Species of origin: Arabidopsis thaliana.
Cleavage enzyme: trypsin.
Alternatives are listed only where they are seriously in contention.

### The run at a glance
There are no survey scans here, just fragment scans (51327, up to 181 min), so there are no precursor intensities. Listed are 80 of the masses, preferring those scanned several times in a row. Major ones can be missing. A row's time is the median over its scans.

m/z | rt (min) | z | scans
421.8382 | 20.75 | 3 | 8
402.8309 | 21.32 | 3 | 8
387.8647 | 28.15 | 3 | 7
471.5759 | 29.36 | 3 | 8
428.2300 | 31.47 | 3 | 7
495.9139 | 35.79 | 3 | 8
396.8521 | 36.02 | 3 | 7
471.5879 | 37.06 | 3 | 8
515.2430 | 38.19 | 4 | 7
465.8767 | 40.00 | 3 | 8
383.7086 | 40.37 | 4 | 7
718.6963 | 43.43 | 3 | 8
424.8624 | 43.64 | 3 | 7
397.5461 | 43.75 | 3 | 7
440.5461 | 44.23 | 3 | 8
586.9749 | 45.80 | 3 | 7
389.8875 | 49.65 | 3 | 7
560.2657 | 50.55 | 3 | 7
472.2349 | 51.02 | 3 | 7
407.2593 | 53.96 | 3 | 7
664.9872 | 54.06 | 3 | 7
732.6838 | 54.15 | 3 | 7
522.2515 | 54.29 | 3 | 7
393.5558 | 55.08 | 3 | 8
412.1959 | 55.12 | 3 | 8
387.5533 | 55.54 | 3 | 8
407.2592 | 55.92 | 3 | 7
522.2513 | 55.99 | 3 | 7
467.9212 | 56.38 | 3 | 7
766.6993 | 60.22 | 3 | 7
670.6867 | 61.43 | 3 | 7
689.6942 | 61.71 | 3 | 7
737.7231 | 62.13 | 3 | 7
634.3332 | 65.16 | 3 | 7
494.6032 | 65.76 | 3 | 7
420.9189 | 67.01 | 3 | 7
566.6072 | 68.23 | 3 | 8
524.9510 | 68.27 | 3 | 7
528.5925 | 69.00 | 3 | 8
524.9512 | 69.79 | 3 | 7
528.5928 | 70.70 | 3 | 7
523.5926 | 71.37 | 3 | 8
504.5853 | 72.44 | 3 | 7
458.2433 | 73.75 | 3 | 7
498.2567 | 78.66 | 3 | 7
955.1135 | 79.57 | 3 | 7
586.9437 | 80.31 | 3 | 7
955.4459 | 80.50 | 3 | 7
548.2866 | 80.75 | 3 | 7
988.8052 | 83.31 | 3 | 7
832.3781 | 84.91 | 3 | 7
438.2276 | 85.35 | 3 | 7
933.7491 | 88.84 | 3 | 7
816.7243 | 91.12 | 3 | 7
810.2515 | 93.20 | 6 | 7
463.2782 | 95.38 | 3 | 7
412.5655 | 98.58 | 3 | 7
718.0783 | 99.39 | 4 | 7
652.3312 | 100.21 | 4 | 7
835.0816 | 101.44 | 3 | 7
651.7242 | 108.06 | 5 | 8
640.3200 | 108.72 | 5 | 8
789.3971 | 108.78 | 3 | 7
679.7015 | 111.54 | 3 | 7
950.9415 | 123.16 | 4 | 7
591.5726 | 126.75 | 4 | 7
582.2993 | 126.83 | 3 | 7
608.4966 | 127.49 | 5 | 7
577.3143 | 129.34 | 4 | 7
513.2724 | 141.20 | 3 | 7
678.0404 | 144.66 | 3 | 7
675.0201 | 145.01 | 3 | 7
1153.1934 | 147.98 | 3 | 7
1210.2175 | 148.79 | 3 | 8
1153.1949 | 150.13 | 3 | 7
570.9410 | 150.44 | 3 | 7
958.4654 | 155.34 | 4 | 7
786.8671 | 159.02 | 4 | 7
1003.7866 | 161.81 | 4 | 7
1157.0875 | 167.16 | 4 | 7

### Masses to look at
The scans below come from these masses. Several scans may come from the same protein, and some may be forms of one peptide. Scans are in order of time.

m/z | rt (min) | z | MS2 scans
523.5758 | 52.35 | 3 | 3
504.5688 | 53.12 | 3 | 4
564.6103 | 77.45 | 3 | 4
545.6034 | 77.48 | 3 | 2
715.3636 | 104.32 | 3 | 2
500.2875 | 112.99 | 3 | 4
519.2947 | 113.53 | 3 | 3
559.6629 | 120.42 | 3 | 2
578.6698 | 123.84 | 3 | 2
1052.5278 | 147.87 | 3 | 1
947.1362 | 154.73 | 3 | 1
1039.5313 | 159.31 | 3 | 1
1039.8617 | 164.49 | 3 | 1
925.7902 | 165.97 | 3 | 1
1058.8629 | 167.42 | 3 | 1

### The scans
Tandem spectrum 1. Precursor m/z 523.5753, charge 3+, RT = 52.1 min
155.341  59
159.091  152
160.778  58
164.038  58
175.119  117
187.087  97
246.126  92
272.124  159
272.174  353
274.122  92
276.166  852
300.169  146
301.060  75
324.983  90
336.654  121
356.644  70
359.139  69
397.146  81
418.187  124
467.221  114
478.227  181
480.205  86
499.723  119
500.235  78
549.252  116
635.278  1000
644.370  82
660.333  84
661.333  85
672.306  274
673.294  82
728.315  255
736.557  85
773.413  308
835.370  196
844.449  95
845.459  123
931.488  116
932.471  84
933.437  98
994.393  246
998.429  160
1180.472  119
Matched peaks: 159.091 -> immonium W, 175.119 -> y1, 272.124 -> internal-GDV, 272.174 -> a2, 276.166 -> y2, 300.169 -> b2, 336.654 -> y5++, 397.146 -> internal-H[Carbamidomethyl]SD, 418.187 -> y6++, 478.227 -> y4, 499.723 -> y7++, 549.252 -> y8++, 635.278 -> y10++, 672.306 -> y5, 728.315 -> y11++, 835.370 -> y6, 998.429 -> y7
Match: LWGDVYYH[Carbamidomethyl]SDTR 0.90
From: 110 kDa U5 small nuclear ribonucleoprotein component CLO (CLO, Q9LNC5)

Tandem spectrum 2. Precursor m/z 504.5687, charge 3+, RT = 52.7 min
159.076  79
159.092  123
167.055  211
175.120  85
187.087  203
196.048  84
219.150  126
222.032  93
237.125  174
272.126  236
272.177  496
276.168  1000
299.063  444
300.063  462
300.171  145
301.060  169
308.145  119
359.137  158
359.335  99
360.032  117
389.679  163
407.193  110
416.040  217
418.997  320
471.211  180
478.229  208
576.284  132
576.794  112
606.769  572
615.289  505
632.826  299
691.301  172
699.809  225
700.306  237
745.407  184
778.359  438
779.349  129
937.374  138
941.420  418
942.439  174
Compared with scan 1, the neutral mass is about 57.02 Da lighter. Shared peaks include scan 1's b2, y1, y2 and y4. Shifted by that mass, divided by the ion's charge: that scan's y5 to 615.289, y5++ to 308.145, y6 to 778.359, y6++ to 389.679, y7 to 941.420.
Matched peaks: 159.092 -> immonium W, 175.120 -> y1, 272.126 -> internal-GDV, 272.177 -> a2, 276.168 -> y2, 300.171 -> b2, 308.145 -> y5++, 359.137 -> internal-WGD, 389.679 -> y6++, 471.211 -> y7++, 478.229 -> y4, 606.769 -> y10++, 615.289 -> y5, 691.301 -> y11-NH3++, 699.809 -> y11++, 700.306 -> y11++ isotope, 778.359 -> y6, 941.420 -> y7
Match: LWGDVYYHSDTR 0.99
From: 110 kDa U5 small nuclear ribonucleoprotein component CLO (CLO, Q9LNC5)

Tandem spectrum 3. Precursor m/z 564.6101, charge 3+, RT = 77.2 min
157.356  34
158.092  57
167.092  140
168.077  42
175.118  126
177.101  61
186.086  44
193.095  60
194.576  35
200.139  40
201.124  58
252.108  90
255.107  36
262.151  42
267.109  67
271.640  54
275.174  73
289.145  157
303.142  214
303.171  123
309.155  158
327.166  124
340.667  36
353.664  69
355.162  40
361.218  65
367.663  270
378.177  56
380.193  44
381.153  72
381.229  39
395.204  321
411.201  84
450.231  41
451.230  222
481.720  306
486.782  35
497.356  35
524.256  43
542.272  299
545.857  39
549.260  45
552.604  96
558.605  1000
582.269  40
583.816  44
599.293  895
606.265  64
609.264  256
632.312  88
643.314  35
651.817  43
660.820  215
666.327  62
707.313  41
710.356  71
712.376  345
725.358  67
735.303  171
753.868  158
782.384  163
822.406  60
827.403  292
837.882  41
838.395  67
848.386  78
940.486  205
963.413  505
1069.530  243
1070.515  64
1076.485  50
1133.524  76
Matched peaks: 158.092 -> a2, 168.077 -> b2-H2O, 175.118 -> y1, 186.086 -> b2, 252.108 -> internal-GH[Carbamidomethyl], 255.107 -> b3-H2O, 271.640 -> y4++, 303.142 -> b6-H2O++, 355.162 -> b4-NH3, 367.663 -> b7-H2O++, 378.177 -> y3-NH3, 381.153 -> internal-GH[Carbamidomethyl]E, 395.204 -> y3, 411.201 -> b5-H2O, 481.720 -> b9-H2O++, 542.272 -> y4, 558.605 -> precursor-H2O+++, 582.269 -> y5-NH3, 599.293 -> y5, 606.265 -> b6-NH3, 632.312 -> y10++, 651.817 -> y11-H2O++, 660.820 -> y11++, 710.356 -> y12++, 712.376 -> y6, 735.303 -> b7-NH3, 753.868 -> y13++, 782.384 -> y14++, 827.403 -> y7, 848.386 -> b8-NH3, 940.486 -> y8, 963.413 -> b9-NH3, 1069.530 -> y9, 1133.524 -> b11-NH3
Match: QGSVGH[Carbamidomethyl]ELDLGFGYR 0.90
From: Chorismate synthase (CBE1, Q56YR0)

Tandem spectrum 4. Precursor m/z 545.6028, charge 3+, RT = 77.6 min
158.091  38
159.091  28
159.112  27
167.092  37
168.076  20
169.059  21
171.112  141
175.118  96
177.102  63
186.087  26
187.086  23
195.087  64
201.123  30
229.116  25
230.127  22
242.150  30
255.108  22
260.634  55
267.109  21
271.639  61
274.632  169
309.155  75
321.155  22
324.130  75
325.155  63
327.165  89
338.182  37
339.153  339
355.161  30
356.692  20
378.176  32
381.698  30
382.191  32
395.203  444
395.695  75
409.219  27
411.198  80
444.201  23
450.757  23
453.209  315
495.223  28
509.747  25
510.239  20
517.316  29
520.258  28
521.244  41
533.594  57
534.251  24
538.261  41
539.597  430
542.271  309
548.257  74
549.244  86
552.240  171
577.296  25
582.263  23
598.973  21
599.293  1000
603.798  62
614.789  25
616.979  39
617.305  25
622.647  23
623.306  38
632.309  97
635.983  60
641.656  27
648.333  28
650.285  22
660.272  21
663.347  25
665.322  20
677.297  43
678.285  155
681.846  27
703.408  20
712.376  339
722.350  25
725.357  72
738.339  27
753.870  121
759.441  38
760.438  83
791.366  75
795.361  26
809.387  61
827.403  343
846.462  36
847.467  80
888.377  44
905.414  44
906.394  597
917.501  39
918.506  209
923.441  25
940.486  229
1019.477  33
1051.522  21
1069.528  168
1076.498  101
Relative to scan 3, the neutral mass is about 57.02 Da lighter. Shared peaks include scan 3's y3, y4, y4++, y5, y6, y7, y8 and y9. Shifted by that mass, divided by the ion's charge: scan 3's y10++ to 603.798, y11++ to 632.309, y12++ to 681.846, y13++ to 725.357, y14++ to 753.870.
Matched peaks: 158.091 -> a2, 167.092 -> internal-GH-CO, 168.076 -> b2-H2O, 169.059 -> b2-NH3, 171.112 -> internal-LG, 175.118 -> y1, 186.087 -> b2, 195.087 -> internal-GH, 201.123 -> internal-LD-CO, 229.116 -> internal-LD, 255.108 -> b3-H2O, 267.109 -> internal-HE, 271.639 -> y4++, 274.632 -> b6-H2O++, 321.155 -> y2-NH3, 324.130 -> internal-GHE, 338.182 -> y2, 339.153 -> b7-H2O++, 355.161 -> b4-NH3, 356.692 -> y6++, 378.176 -> y3-NH3, 395.203 -> y3, 395.695 -> b8-H2O++, 411.198 -> b5-H2O, 453.209 -> b9-H2O++, 495.223 -> internal-HELD, 509.747 -> b10-H2O++, 510.239 -> b10-NH3++, 538.261 -> b11-H2O++, 539.597 -> precursor-H2O+++, 542.271 -> y4, 548.257 -> b6-H2O, 549.244 -> b6-NH3, 582.263 -> y5-NH3, 599.293 -> y5, 603.798 -> y10++, 623.306 -> y11-H2O++, 632.309 -> y11++, 677.297 -> b7-H2O, 678.285 -> b7-NH3, 681.846 -> y12++, 712.376 -> y6, 725.357 -> y13++, 753.870 -> y14++, 791.366 -> b8-NH3, 809.387 -> y7-H2O, 827.403 -> y7, 905.414 -> b9-H2O, 906.394 -> b9-NH3, 940.486 -> y8, 1019.477 -> b10-NH3, 1051.522 -> y9-H2O, 1069.528 -> y9, 1076.498 -> b11-NH3
Match: QGSVGHELDLGFGYR 0.99
From: Chorismate synthase (CBE1, Q56YR0)

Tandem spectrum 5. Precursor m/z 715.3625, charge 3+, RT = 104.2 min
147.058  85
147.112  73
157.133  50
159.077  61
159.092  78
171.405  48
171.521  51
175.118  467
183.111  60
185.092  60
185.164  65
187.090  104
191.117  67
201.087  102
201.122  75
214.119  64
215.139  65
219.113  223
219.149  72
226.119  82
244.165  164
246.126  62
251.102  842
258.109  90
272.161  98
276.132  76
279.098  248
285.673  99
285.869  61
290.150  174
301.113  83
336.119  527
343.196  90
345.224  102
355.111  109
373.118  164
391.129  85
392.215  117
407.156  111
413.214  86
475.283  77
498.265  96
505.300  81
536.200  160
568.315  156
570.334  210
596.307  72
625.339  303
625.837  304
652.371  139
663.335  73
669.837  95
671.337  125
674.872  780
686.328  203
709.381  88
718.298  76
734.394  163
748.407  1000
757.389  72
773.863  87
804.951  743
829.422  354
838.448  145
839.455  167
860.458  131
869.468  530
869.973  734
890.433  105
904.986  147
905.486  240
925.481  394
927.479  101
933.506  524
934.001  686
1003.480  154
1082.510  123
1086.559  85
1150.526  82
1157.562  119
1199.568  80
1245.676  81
Matched peaks: 175.118 -> y1, 201.087 -> internal-AE, 214.119 -> internal-VN, 251.102 -> a2, 258.109 -> internal-GAE, 279.098 -> b2, 301.113 -> internal-NGE, 336.119 -> b3, 407.156 -> b4, 475.283 -> y8++, 498.265 -> y4, 536.200 -> b5, 568.315 -> y10++, 625.339 -> y11++, 625.837 -> y11++ isotope, 674.872 -> y12++, 734.394 -> y6-NH3, 748.407 -> y13++, 804.951 -> y14++, 860.458 -> y15-H2O++, 869.468 -> y15++, 869.973 -> y15++ isotope, 904.986 -> y16++, 905.486 -> y16++ isotope, 933.506 -> y17++, 934.001 -> y17++ isotope
Match: DYGAELFVNGEVVPRPPER 0.99
From: Multiple organellar RNA editing factor 6, mitochondrial (MORF6, O82169)

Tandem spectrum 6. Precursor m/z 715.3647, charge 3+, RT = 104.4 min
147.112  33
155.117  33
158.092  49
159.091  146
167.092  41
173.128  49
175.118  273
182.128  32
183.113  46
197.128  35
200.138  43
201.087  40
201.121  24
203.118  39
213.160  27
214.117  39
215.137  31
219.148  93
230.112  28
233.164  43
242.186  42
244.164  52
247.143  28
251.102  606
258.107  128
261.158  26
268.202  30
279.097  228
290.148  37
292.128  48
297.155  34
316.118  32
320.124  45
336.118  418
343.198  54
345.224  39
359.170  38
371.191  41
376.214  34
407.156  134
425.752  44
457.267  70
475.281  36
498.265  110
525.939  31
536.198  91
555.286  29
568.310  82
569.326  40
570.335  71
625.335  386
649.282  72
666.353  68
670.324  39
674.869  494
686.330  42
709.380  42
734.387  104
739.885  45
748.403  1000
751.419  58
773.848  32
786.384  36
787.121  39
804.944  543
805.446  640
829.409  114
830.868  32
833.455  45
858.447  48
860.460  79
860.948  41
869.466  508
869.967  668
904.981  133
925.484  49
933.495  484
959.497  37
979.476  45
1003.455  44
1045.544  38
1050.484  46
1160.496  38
The same precursor as scan 5 and at about the same time. Shared peaks include scan 5's y10++, y11++, y12++, y13++, y14++, y15++, y16++ and y17++.
Matched peaks: 158.092 -> y1-NH3, 175.118 -> y1, 197.128 -> internal-VP, 201.087 -> internal-AE, 214.117 -> internal-VN, 219.148 -> internal-FV-CO, 233.164 -> internal-LF-CO, 247.143 -> internal-FV, 251.102 -> a2, 258.107 -> internal-GAE, 261.158 -> internal-LF, 279.097 -> b2, 292.128 -> internal-YGA, 336.118 -> b3, 371.191 -> internal-GAEL, 376.214 -> y6++, 407.156 -> b4, 425.752 -> y7++, 475.281 -> y8++, 498.265 -> y4, 536.198 -> b5, 568.310 -> y10++, 625.335 -> y11++, 649.282 -> b6, 666.353 -> y12-NH3++, 674.869 -> y12++, 734.387 -> y6-NH3, 739.885 -> y13-NH3++, 748.403 -> y13++, 751.419 -> y6, 804.944 -> y14++, 805.446 -> y14++ isotope, 833.455 -> y7-NH3, 860.460 -> y15-H2O++, 860.948 -> y15-NH3++, 869.466 -> y15++, 869.967 -> y15++ isotope, 904.981 -> y16++, 933.495 -> y17++
Match: DYGAELFVNGEVVPRPPER 0.99
From: Multiple organellar RNA editing factor 6, mitochondrial (MORF6, O82169)

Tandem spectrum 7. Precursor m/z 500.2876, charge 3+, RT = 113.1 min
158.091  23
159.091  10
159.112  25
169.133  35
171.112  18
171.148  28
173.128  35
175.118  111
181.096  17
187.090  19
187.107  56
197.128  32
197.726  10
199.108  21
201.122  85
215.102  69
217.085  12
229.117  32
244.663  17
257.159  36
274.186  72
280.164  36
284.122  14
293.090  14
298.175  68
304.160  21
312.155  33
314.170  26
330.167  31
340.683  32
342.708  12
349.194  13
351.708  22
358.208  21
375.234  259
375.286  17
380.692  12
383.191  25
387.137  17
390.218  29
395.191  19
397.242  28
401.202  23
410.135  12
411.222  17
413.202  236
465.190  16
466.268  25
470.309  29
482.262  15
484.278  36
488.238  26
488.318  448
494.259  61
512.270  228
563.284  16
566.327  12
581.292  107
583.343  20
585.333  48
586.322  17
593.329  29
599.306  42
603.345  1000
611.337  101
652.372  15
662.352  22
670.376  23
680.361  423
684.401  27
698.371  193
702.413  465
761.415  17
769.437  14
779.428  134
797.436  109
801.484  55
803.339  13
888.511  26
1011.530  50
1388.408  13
Matched peaks: 158.091 -> y1-NH3, 159.112 -> internal-VS-CO, 169.133 -> a2, 171.112 -> internal-PT-CO, 173.128 -> internal-TV-CO, 175.118 -> y1, 181.096 -> internal-PT-H2O, 187.107 -> internal-VS, 197.128 -> b2, 199.108 -> internal-PT, 201.122 -> internal-TV, 215.102 -> internal-VD, 229.117 -> internal-DL, 244.663 -> y4++, 257.159 -> y2-NH3, 274.186 -> y2, 280.164 -> b3-H2O, 298.175 -> b3, 312.155 -> internal-DLT-H2O, 314.170 -> internal-VDV, 330.167 -> internal-DLT, 342.708 -> y6-H2O++, 351.708 -> y6++, 358.208 -> y3-NH3, 375.234 -> y3, 397.242 -> b4, 401.202 -> internal-VDVS, 413.202 -> internal-PTVD, 470.309 -> y4-H2O, 484.278 -> a5, 488.318 -> y4, 494.259 -> b5-H2O, 512.270 -> b5, 583.343 -> a6, 585.333 -> y5-H2O, 586.322 -> y5-NH3, 593.329 -> b6-H2O, 603.345 -> y5, 611.337 -> b6, 670.376 -> a7, 680.361 -> b7-H2O, 684.401 -> y6-H2O, 698.371 -> b7, 702.413 -> y6, 769.437 -> a8, 779.428 -> b8-H2O, 797.436 -> b8, 801.484 -> y7, 888.511 -> y8, 1011.530 -> b10
Match: VPTVDVSVVDLTVR 0.99
From: Glyceraldehyde-3-phosphate dehydrogenase GAPC1, cytosolic (GAPC1, P25858) (or a close relative)

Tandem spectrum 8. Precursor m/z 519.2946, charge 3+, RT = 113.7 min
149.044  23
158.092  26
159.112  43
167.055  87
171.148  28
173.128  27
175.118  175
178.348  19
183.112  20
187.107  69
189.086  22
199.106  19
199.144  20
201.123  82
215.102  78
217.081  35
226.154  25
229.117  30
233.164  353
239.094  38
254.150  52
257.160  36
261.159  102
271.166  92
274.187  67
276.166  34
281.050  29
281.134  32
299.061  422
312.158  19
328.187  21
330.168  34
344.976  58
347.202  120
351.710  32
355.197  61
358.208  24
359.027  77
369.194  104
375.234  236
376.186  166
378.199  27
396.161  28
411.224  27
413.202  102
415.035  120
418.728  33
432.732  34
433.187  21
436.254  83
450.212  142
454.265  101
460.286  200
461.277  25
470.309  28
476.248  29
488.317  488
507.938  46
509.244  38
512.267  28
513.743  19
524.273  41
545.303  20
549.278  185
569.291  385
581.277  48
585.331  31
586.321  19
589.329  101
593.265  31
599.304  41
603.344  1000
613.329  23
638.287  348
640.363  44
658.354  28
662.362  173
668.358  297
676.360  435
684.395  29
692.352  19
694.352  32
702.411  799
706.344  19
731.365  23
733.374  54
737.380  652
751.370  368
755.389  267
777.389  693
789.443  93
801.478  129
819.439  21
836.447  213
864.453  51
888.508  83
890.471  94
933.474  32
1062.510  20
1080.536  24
Relative to scan 7, the neutral mass is about 57.02 Da heavier. The peaks in common include scan 7's y2, y3, y4, y5, y6, y6++, y7 and y8. Shifted by that mass: that scan's b2 to 254.150, b3 to 355.197, b4 to 454.265, b5 to 569.291, b6 to 668.358.
Matched peaks: 158.092 -> y1-NH3, 159.112 -> internal-VS-CO, 171.148 -> internal-VV-CO, 173.128 -> internal-TV-CO, 175.118 -> y1, 183.112 -> internal-TV-H2O, 187.107 -> internal-VS, 199.106 -> internal-PT, 199.144 -> internal-VV, 201.123 -> internal-TV, 215.102 -> internal-VD, 226.154 -> a2, 229.117 -> internal-DL, 254.150 -> b2, 257.160 -> y2-NH3, 274.187 -> y2, 328.187 -> internal-VDL, 330.168 -> internal-DLT, 351.710 -> y6++, 355.197 -> b3, 358.208 -> y3-NH3, 375.234 -> y3, 413.202 -> internal-PTVD, 436.254 -> b4-H2O, 454.265 -> b4, 470.309 -> y4-H2O, 488.317 -> y4, 512.267 -> internal-PTVDV, 569.291 -> b5, 585.331 -> y5-H2O, 586.321 -> y5-NH3, 599.304 -> internal-PTVDVS, 603.344 -> y5, 640.363 -> a6, 668.358 -> b6, 684.395 -> y6-H2O, 702.411 -> y6, 737.380 -> b7-H2O, 755.389 -> b7, 801.478 -> y7, 836.447 -> b8-H2O, 888.508 -> y8
Match: [Carbamidomethyl]-VPTVDVSVVDLTVR 0.70
From: Glyceraldehyde-3-phosphate dehydrogenase GAPC1, cytosolic (GAPC1, P25858) (or a close relative), if the peptide is right

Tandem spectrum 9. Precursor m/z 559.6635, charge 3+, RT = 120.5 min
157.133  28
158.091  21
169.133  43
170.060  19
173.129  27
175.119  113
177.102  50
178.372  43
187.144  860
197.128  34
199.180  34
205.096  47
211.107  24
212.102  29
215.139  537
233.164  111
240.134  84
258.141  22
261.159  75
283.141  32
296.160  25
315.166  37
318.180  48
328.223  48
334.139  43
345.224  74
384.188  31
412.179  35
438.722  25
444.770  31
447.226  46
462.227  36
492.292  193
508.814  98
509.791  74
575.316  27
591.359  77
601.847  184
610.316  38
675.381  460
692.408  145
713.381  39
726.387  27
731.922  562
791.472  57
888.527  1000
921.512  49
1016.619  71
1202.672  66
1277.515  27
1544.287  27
Matched peaks: 158.091 -> y1-NH3, 175.119 -> y1, 177.102 -> internal-FG-CO, 187.144 -> a2, 197.128 -> b2-H2O, 205.096 -> internal-FG, 215.139 -> b2, 233.164 -> internal-LF-CO, 261.159 -> internal-LF, 315.166 -> internal-GEK, 318.180 -> internal-LFG, 328.223 -> b3, 334.139 -> internal-FGE, 345.224 -> y3, 444.770 -> y8++, 447.226 -> internal-LFGE, 492.292 -> y4, 508.814 -> y9++, 591.359 -> y5, 601.847 -> y11++, 675.381 -> y12++, 692.408 -> y6, 731.922 -> y13++, 791.472 -> y7, 888.527 -> y8, 1016.619 -> y9
Match: TLLFGEKPVTVFGIR 0.99
From: Glyceraldehyde-3-phosphate dehydrogenase GAPC1, cytosolic (GAPC1, P25858) (or a close relative)

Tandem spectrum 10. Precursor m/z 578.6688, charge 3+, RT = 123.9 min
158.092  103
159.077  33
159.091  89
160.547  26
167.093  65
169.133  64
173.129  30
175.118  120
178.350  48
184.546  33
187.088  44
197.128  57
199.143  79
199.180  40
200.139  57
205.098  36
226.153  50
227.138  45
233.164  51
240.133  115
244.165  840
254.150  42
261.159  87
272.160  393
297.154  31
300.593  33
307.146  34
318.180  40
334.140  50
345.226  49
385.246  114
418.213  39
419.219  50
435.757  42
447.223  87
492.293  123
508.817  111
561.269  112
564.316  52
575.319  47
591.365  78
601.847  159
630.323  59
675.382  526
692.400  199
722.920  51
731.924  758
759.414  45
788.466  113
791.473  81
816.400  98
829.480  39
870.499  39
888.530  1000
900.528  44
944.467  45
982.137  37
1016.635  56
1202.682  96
Against scan 9, this peptide measures about 57.02 Da heavier. The peaks in common include that scan's y6, y7, y8, y9, y9++, y11++, y12++ and y13++. Moved by the same mass: that scan's b2 to 272.160, b3 to 385.246.
Matched peaks: 158.092 -> y1-NH3, 159.077 -> b1, 169.133 -> internal-PV-CO, 175.118 -> y1, 197.128 -> internal-PV, 205.098 -> internal-FG, 226.153 -> internal-KP, 233.164 -> internal-LF-CO, 244.165 -> a2, 254.150 -> b2-H2O, 261.159 -> internal-LF, 272.160 -> b2, 318.180 -> internal-LFG, 334.140 -> internal-FGE, 345.226 -> y3, 385.246 -> b3, 435.757 -> y8-H2O++, 447.223 -> internal-LFGE, 492.293 -> y4, 508.817 -> y9++, 591.365 -> y5, 601.847 -> y11++, 675.382 -> y12++, 692.400 -> y6, 722.920 -> y13-H2O++, 731.924 -> y13++, 788.466 -> y14++, 791.473 -> y7, 888.530 -> y8, 1016.635 -> y9, 1202.682 -> y11
Match: [Carbamidomethyl]-TLLFGEKPVTVFGIR 0.90
From: Glyceraldehyde-3-phosphate dehydrogenase GAPC1, cytosolic (GAPC1, P25858) (or a close relative)

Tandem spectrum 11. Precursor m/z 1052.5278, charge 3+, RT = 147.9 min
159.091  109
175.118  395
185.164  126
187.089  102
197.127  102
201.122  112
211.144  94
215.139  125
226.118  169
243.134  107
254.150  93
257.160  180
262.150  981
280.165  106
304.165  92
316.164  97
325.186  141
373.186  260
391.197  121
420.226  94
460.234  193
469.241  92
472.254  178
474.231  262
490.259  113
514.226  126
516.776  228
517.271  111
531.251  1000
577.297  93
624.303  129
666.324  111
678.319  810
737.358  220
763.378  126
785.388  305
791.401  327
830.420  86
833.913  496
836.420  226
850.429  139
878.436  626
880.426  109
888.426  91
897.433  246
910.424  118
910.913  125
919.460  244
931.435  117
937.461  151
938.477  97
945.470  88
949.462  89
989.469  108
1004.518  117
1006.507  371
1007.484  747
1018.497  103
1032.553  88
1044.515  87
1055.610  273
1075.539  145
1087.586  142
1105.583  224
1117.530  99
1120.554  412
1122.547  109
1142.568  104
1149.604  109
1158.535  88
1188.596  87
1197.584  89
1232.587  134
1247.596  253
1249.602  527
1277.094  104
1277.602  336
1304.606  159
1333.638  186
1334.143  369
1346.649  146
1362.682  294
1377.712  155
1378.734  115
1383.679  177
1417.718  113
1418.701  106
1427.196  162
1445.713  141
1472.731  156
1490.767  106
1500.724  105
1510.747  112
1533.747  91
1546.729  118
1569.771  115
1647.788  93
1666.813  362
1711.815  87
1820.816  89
Matched peaks: 175.118 -> y1, 201.122 -> internal-SL, 215.139 -> internal-LE-CO, 243.134 -> internal-LE, 262.150 -> y2, 304.165 -> b3, 373.186 -> b4-H2O, 391.197 -> b4, 472.254 -> b5-H2O, 474.231 -> y4, 490.259 -> b5, 514.226 -> y5-NH3, 531.251 -> y5, 678.319 -> y6, 763.378 -> b7, 791.401 -> y7, 878.436 -> y8, 888.426 -> b16-H2O++, 897.433 -> b16++, 945.470 -> b17-NH3++, 989.469 -> b9-NH3, 1006.507 -> b9, 1007.484 -> y9, 1018.497 -> b18++, 1120.554 -> y10, 1232.587 -> b11, 1249.602 -> y11, 1277.094 -> y22++, 1333.638 -> y23++, 1334.143 -> y23++ isotope, 1346.649 -> b12, 1362.682 -> y12, 1417.718 -> a13, 1445.713 -> b13
Match: GVFSVLC[Carbamidomethyl]SRPENVSNFLEIESLFGPDSR 0.90
From: AP-3 complex subunit sigma (At3g50860, Q8VZ37)

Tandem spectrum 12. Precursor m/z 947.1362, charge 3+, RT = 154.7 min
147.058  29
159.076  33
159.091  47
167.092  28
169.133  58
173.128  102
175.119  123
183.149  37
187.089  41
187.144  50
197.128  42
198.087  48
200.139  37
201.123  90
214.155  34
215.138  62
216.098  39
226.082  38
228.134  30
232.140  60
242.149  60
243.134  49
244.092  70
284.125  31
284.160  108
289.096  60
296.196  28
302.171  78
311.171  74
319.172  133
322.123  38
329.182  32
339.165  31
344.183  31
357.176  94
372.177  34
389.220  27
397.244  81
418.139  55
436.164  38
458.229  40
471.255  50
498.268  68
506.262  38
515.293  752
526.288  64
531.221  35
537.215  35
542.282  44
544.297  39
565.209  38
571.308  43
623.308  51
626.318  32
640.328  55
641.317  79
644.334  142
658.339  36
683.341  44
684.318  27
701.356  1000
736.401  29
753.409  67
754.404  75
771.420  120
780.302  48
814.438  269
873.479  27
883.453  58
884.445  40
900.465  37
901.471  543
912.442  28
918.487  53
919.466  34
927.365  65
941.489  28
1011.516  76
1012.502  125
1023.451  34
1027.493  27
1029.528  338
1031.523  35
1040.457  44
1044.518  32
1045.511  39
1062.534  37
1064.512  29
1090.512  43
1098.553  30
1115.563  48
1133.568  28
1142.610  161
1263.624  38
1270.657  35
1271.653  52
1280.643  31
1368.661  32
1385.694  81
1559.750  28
Matched peaks: no assignments
Match: no confident match

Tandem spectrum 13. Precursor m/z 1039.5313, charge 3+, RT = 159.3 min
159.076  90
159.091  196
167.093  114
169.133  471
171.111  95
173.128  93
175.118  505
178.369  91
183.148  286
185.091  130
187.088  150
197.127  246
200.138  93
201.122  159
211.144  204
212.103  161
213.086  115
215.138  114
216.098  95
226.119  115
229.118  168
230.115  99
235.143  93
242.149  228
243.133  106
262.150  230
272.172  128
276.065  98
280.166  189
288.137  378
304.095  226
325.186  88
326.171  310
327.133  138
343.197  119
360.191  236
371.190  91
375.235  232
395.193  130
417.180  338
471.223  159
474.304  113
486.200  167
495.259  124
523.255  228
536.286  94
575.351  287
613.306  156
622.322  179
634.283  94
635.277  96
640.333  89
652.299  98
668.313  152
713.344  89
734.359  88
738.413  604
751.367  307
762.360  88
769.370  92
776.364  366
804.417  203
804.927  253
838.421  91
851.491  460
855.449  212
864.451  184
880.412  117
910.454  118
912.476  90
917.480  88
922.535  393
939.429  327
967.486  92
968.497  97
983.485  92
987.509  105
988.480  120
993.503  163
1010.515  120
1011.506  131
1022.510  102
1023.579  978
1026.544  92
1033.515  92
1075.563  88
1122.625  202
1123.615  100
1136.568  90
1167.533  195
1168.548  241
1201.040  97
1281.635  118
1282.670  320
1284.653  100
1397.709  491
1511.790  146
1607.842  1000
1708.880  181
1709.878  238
Matched peaks: 169.133 -> internal-PV-CO, 173.128 -> internal-VT-CO, 175.118 -> y1, 183.148 -> internal-PI-CO, 197.127 -> internal-PV, 201.122 -> internal-VT, 211.144 -> internal-PI, 212.103 -> internal-QT-H2O, 215.138 -> internal-EI-CO, 229.118 -> internal-VE, 230.115 -> internal-QT, 242.149 -> internal-IQ, 243.133 -> internal-EI, 262.150 -> y2, 276.065 -> internal-DC[Carbamidomethyl], 288.137 -> b2, 325.186 -> internal-IQT-H2O, 326.171 -> internal-EPV, 327.133 -> internal-YY, 343.197 -> internal-IQT, 360.191 -> internal-PVY, 371.190 -> internal-EIQ, 375.235 -> y3, 417.180 -> b3, 474.304 -> y4, 486.200 -> internal-PIDC[Carbamidomethyl], 523.255 -> internal-PVYY, 575.351 -> y5, 613.306 -> b5, 622.322 -> internal-PVYYV, 738.413 -> y6, 751.367 -> internal-PVYYVE, 776.364 -> b6, 804.417 -> y14++, 851.491 -> y7, 910.454 -> y16-NH3++, 922.535 -> y8, 939.429 -> b7, 1023.579 -> y9, 1033.515 -> precursor-H2O+++, 1167.533 -> b9, 1282.670 -> y11, 1397.709 -> y12, 1607.842 -> y14, 1708.880 -> y15, 1709.878 -> y15 isotope
Match: [Carbamyl]-LMEPVYYVEIQTPIDC[Carbamidomethyl]VTAIYTVLSR 0.85
From: 110 kDa U5 small nuclear ribonucleoprotein component CLO (CLO, Q9LNC5) (or a close relative)

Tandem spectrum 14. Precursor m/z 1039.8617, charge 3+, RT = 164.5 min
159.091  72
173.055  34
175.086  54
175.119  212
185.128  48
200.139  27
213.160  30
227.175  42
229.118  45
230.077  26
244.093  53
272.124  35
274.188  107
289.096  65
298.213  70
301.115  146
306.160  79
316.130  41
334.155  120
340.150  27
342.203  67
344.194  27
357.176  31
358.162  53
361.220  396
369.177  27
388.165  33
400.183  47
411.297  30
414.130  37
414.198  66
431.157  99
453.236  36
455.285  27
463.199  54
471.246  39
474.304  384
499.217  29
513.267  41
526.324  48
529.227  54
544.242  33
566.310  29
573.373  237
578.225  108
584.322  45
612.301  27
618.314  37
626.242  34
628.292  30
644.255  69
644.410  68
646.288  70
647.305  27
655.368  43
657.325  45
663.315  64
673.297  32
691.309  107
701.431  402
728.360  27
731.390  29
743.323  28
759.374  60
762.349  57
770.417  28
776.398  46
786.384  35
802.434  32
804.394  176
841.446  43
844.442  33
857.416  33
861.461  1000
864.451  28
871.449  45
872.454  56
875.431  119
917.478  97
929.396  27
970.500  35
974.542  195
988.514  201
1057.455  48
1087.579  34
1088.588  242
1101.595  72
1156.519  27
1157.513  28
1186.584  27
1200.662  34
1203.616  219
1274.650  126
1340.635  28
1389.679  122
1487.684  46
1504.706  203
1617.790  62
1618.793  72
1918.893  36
Matched peaks: 159.091 -> immonium W, 173.055 -> internal-GD, 175.119 -> y1, 185.128 -> internal-LA, 213.160 -> internal-LV, 227.175 -> internal-LL, 229.118 -> internal-DL, 230.077 -> internal-DN, 244.093 -> internal-DQ, 272.124 -> internal-VGD, 274.188 -> y2, 289.096 -> internal-C[Carbamidomethyl]GA, 298.213 -> internal-LLA, 301.115 -> internal-GDQ, 306.160 -> a2, 316.130 -> internal-WE, 334.155 -> b2, 340.150 -> internal-EDL-H2O, 342.203 -> internal-DLL, 344.194 -> y3-NH3, 357.176 -> internal-DQL, 358.162 -> internal-EDL, 361.220 -> y3, 388.165 -> internal-NIC[Carbamidomethyl], 400.183 -> internal-VGDQ, 411.297 -> internal-LLLA, 414.198 -> internal-GDQL, 431.157 -> internal-WED, 455.285 -> internal-DLLL, 463.199 -> b3, 471.246 -> internal-EDLL, 474.304 -> y4, 544.242 -> internal-WEDL, 573.373 -> y5, 578.225 -> b4, 644.410 -> y6, 663.315 -> a5, 673.297 -> b5-H2O, 691.309 -> b5, 701.431 -> y7, 776.398 -> a6, 786.384 -> b6-H2O, 804.394 -> b6, 844.442 -> y8-NH3, 861.461 -> y8, 917.478 -> b7, 970.500 -> b8-H2O, 974.542 -> y9, 988.514 -> b8, 1088.588 -> y10, 1101.595 -> b9, 1186.584 -> y11-NH3, 1200.662 -> b10, 1203.616 -> y11, 1274.650 -> y12, 1389.679 -> y13, 1487.684 -> y14-NH3, 1504.706 -> y14, 1617.790 -> y15, 1618.793 -> y15 isotope
Match: FWEDLLLALVGDQLDDADNIC[Carbamidomethyl]GAVLSVR 0.99
From: Eukaryotic translation initiation factor NCBP (NCBP, Q9FK59)

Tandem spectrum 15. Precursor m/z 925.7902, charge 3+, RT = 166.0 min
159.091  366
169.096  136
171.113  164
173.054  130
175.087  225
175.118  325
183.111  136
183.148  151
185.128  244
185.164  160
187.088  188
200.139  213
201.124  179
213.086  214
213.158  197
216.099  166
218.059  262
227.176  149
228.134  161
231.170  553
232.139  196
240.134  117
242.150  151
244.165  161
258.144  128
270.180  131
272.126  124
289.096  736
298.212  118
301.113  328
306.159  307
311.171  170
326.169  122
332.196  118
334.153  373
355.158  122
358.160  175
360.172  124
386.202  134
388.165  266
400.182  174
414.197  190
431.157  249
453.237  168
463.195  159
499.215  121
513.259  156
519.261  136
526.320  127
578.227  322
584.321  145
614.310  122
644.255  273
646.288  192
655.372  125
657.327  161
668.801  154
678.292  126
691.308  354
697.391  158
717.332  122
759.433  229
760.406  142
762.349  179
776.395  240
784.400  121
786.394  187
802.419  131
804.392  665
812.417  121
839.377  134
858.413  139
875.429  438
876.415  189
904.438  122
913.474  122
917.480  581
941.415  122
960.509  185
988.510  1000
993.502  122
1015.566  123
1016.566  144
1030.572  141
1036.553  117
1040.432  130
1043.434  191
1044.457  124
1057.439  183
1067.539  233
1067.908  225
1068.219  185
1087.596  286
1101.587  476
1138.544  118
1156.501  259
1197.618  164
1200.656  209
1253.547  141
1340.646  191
Compared with scan 14, the neutral mass is about 342.21 Da lighter. Shared peaks include scan 14's b3, b4, b5, b6, b7, b8, b9 and b10.
Matched peaks: 159.091 -> immonium W, 213.158 -> y2-H2O, 228.134 -> internal-GAV, 231.170 -> y2, 270.180 -> internal-LVG, 289.096 -> internal-C[Carbamidomethyl]GA, 298.212 -> internal-LLA, 301.113 -> internal-GDQ, 306.159 -> a2, 334.153 -> b2, 358.160 -> internal-EDL, 388.165 -> internal-NIC[Carbamidomethyl], 400.182 -> internal-VGDQ, 414.197 -> internal-GDQL, 431.157 -> internal-WED, 463.195 -> b3, 519.261 -> y5, 578.227 -> b4, 691.308 -> b5, 776.395 -> a6, 804.392 -> b6, 917.480 -> b7, 988.510 -> b8, 1101.587 -> b9, 1200.656 -> b10
Match: FWEDLLLALVGDQLDDADNIC[Carbamidomethyl]GAVL 0.90
From: Eukaryotic translation initiation factor NCBP (NCBP, Q9FK59)

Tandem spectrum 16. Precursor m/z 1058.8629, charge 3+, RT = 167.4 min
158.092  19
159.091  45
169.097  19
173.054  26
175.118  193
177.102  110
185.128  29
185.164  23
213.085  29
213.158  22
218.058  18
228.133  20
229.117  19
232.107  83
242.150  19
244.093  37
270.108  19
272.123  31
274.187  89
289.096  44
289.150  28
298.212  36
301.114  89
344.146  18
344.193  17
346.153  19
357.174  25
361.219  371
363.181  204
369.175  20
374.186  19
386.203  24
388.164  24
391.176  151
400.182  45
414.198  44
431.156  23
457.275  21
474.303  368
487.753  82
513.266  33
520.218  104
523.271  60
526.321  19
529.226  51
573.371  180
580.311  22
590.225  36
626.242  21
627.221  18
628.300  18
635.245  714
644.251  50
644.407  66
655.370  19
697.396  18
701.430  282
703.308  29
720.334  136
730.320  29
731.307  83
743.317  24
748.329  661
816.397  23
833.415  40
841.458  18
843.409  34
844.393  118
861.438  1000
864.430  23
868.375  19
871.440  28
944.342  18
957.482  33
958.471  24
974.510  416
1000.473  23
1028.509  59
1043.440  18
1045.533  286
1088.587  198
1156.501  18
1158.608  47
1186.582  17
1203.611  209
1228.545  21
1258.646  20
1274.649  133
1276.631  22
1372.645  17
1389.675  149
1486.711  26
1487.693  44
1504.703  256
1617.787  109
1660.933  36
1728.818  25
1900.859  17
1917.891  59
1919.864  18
Compared with scan 14, the neutral mass is about 57.00 Da heavier. The peaks in common include that scan's y6, y7, y10, y11, y12, y13, y14 and y15. Moved by the same mass: scan 14's b5 to 748.329, b8 to 1045.533, b9 to 1158.608.
Matched peaks: 158.092 -> y1-NH3, 159.091 -> immonium W, 173.054 -> internal-GD, 175.118 -> y1, 177.102 -> a1, 185.128 -> internal-LA, 185.164 -> internal-LV-CO, 213.158 -> internal-LV, 218.058 -> internal-C[Carbamidomethyl]G, 228.133 -> internal-NI, 229.117 -> internal-DL, 242.150 -> internal-QL, 244.093 -> internal-DQ, 272.123 -> internal-VGD, 274.187 -> y2, 289.096 -> internal-C[Carbamidomethyl]GA, 298.212 -> internal-LLA, 301.114 -> internal-GDQ, 344.146 -> internal-LDD, 344.193 -> y3-NH3, 357.174 -> internal-DQL, 361.219 -> y3, 363.181 -> a2, 388.164 -> internal-NIC[Carbamidomethyl], 391.176 -> b2, 400.182 -> internal-VGDQ, 414.198 -> internal-GDQL, 431.156 -> internal-WED, 457.275 -> y4-NH3, 474.303 -> y4, 520.218 -> b3, 573.371 -> y5, 635.245 -> b4, 644.407 -> y6, 701.430 -> y7, 720.334 -> a5, 730.320 -> b5-H2O, 748.329 -> b5, 843.409 -> b6-H2O, 1000.473 -> y19-NH3++, 1045.533 -> b8, 1088.587 -> y10, 1158.608 -> b9, 1186.582 -> y11-NH3, 1203.611 -> y11, 1274.649 -> y12, 1372.645 -> y13-NH3, 1389.675 -> y13, 1504.703 -> y14, 1617.787 -> y15, 1728.818 -> y16-NH3, 1900.859 -> y18-NH3, 1917.891 -> y18
Match: [Carbamidomethyl]-FWEDLLLALVGDQLDDADNIC[Carbamidomethyl]GAVLSVR 0.70
From: Eukaryotic translation initiation factor NCBP (NCBP, Q9FK59), if the peptide is right

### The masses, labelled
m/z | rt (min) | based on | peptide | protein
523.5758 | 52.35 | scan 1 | LWGDVYYH[Carbamidomethyl]SDTR | CLO
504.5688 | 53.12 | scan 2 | LWGDVYYHSDTR | CLO
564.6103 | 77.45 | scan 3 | QGSVGH[Carbamidomethyl]ELDLGFGYR | CBE1
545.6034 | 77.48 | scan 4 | QGSVGHELDLGFGYR | CBE1
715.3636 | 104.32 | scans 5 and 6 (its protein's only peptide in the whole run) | DYGAELFVNGEVVPRPPER | MORF6 (rests on one peptide)
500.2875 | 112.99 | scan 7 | VPTVDVSVVDLTVR | GAPC1 (or a close relative)
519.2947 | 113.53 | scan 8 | [Carbamidomethyl]-VPTVDVSVVDLTVR (uncertain) | GAPC1 (or a close relative), if the peptide is right
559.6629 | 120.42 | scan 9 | TLLFGEKPVTVFGIR | GAPC1 (or a close relative)
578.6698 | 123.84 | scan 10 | [Carbamidomethyl]-TLLFGEKPVTVFGIR | GAPC1 (or a close relative)
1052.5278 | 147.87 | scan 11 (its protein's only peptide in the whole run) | GVFSVLC[Carbamidomethyl]SRPENVSNFLEIESLFGPDSR | At3g50860 (rests on one peptide)
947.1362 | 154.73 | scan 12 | unassigned | -
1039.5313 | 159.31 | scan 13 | [Carbamyl]-LMEPVYYVEIQTPIDC[Carbamidomethyl]VTAIYTVLSR | CLO (or a close relative)
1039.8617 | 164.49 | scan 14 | FWEDLLLALVGDQLDDADNIC[Carbamidomethyl]GAVLSVR | NCBP
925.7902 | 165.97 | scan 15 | FWEDLLLALVGDQLDDADNIC[Carbamidomethyl]GAVL | NCBP
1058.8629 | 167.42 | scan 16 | [Carbamidomethyl]-FWEDLLLALVGDQLDDADNIC[Carbamidomethyl]GAVLSVR (uncertain) | NCBP, if the peptide is right

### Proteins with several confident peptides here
- Scans 1, 2 and 13: 2 peptides of 110 kDa U5 small nuclear ribonucleoprotein component CLO (CLO, Q9LNC5). These scans cover residues 357-368 and 841-866 of its 987 residues. 1 of the peptides could also come from a close relative.
- Scans 7, 9 and 10: 2 peptides of Glyceraldehyde-3-phosphate dehydrogenase GAPC1, cytosolic (GAPC1, P25858). These scans cover residues 70-84 and 239-252 of its 338 residues. Each could also come from a close relative. Scan 8 may belong here too.
- Scans 14 and 15: 2 peptides of Eukaryotic translation initiation factor NCBP (NCBP, Q9FK59). These scans cover residues 134-161 of its 221 residues. Scan 16 may belong here too.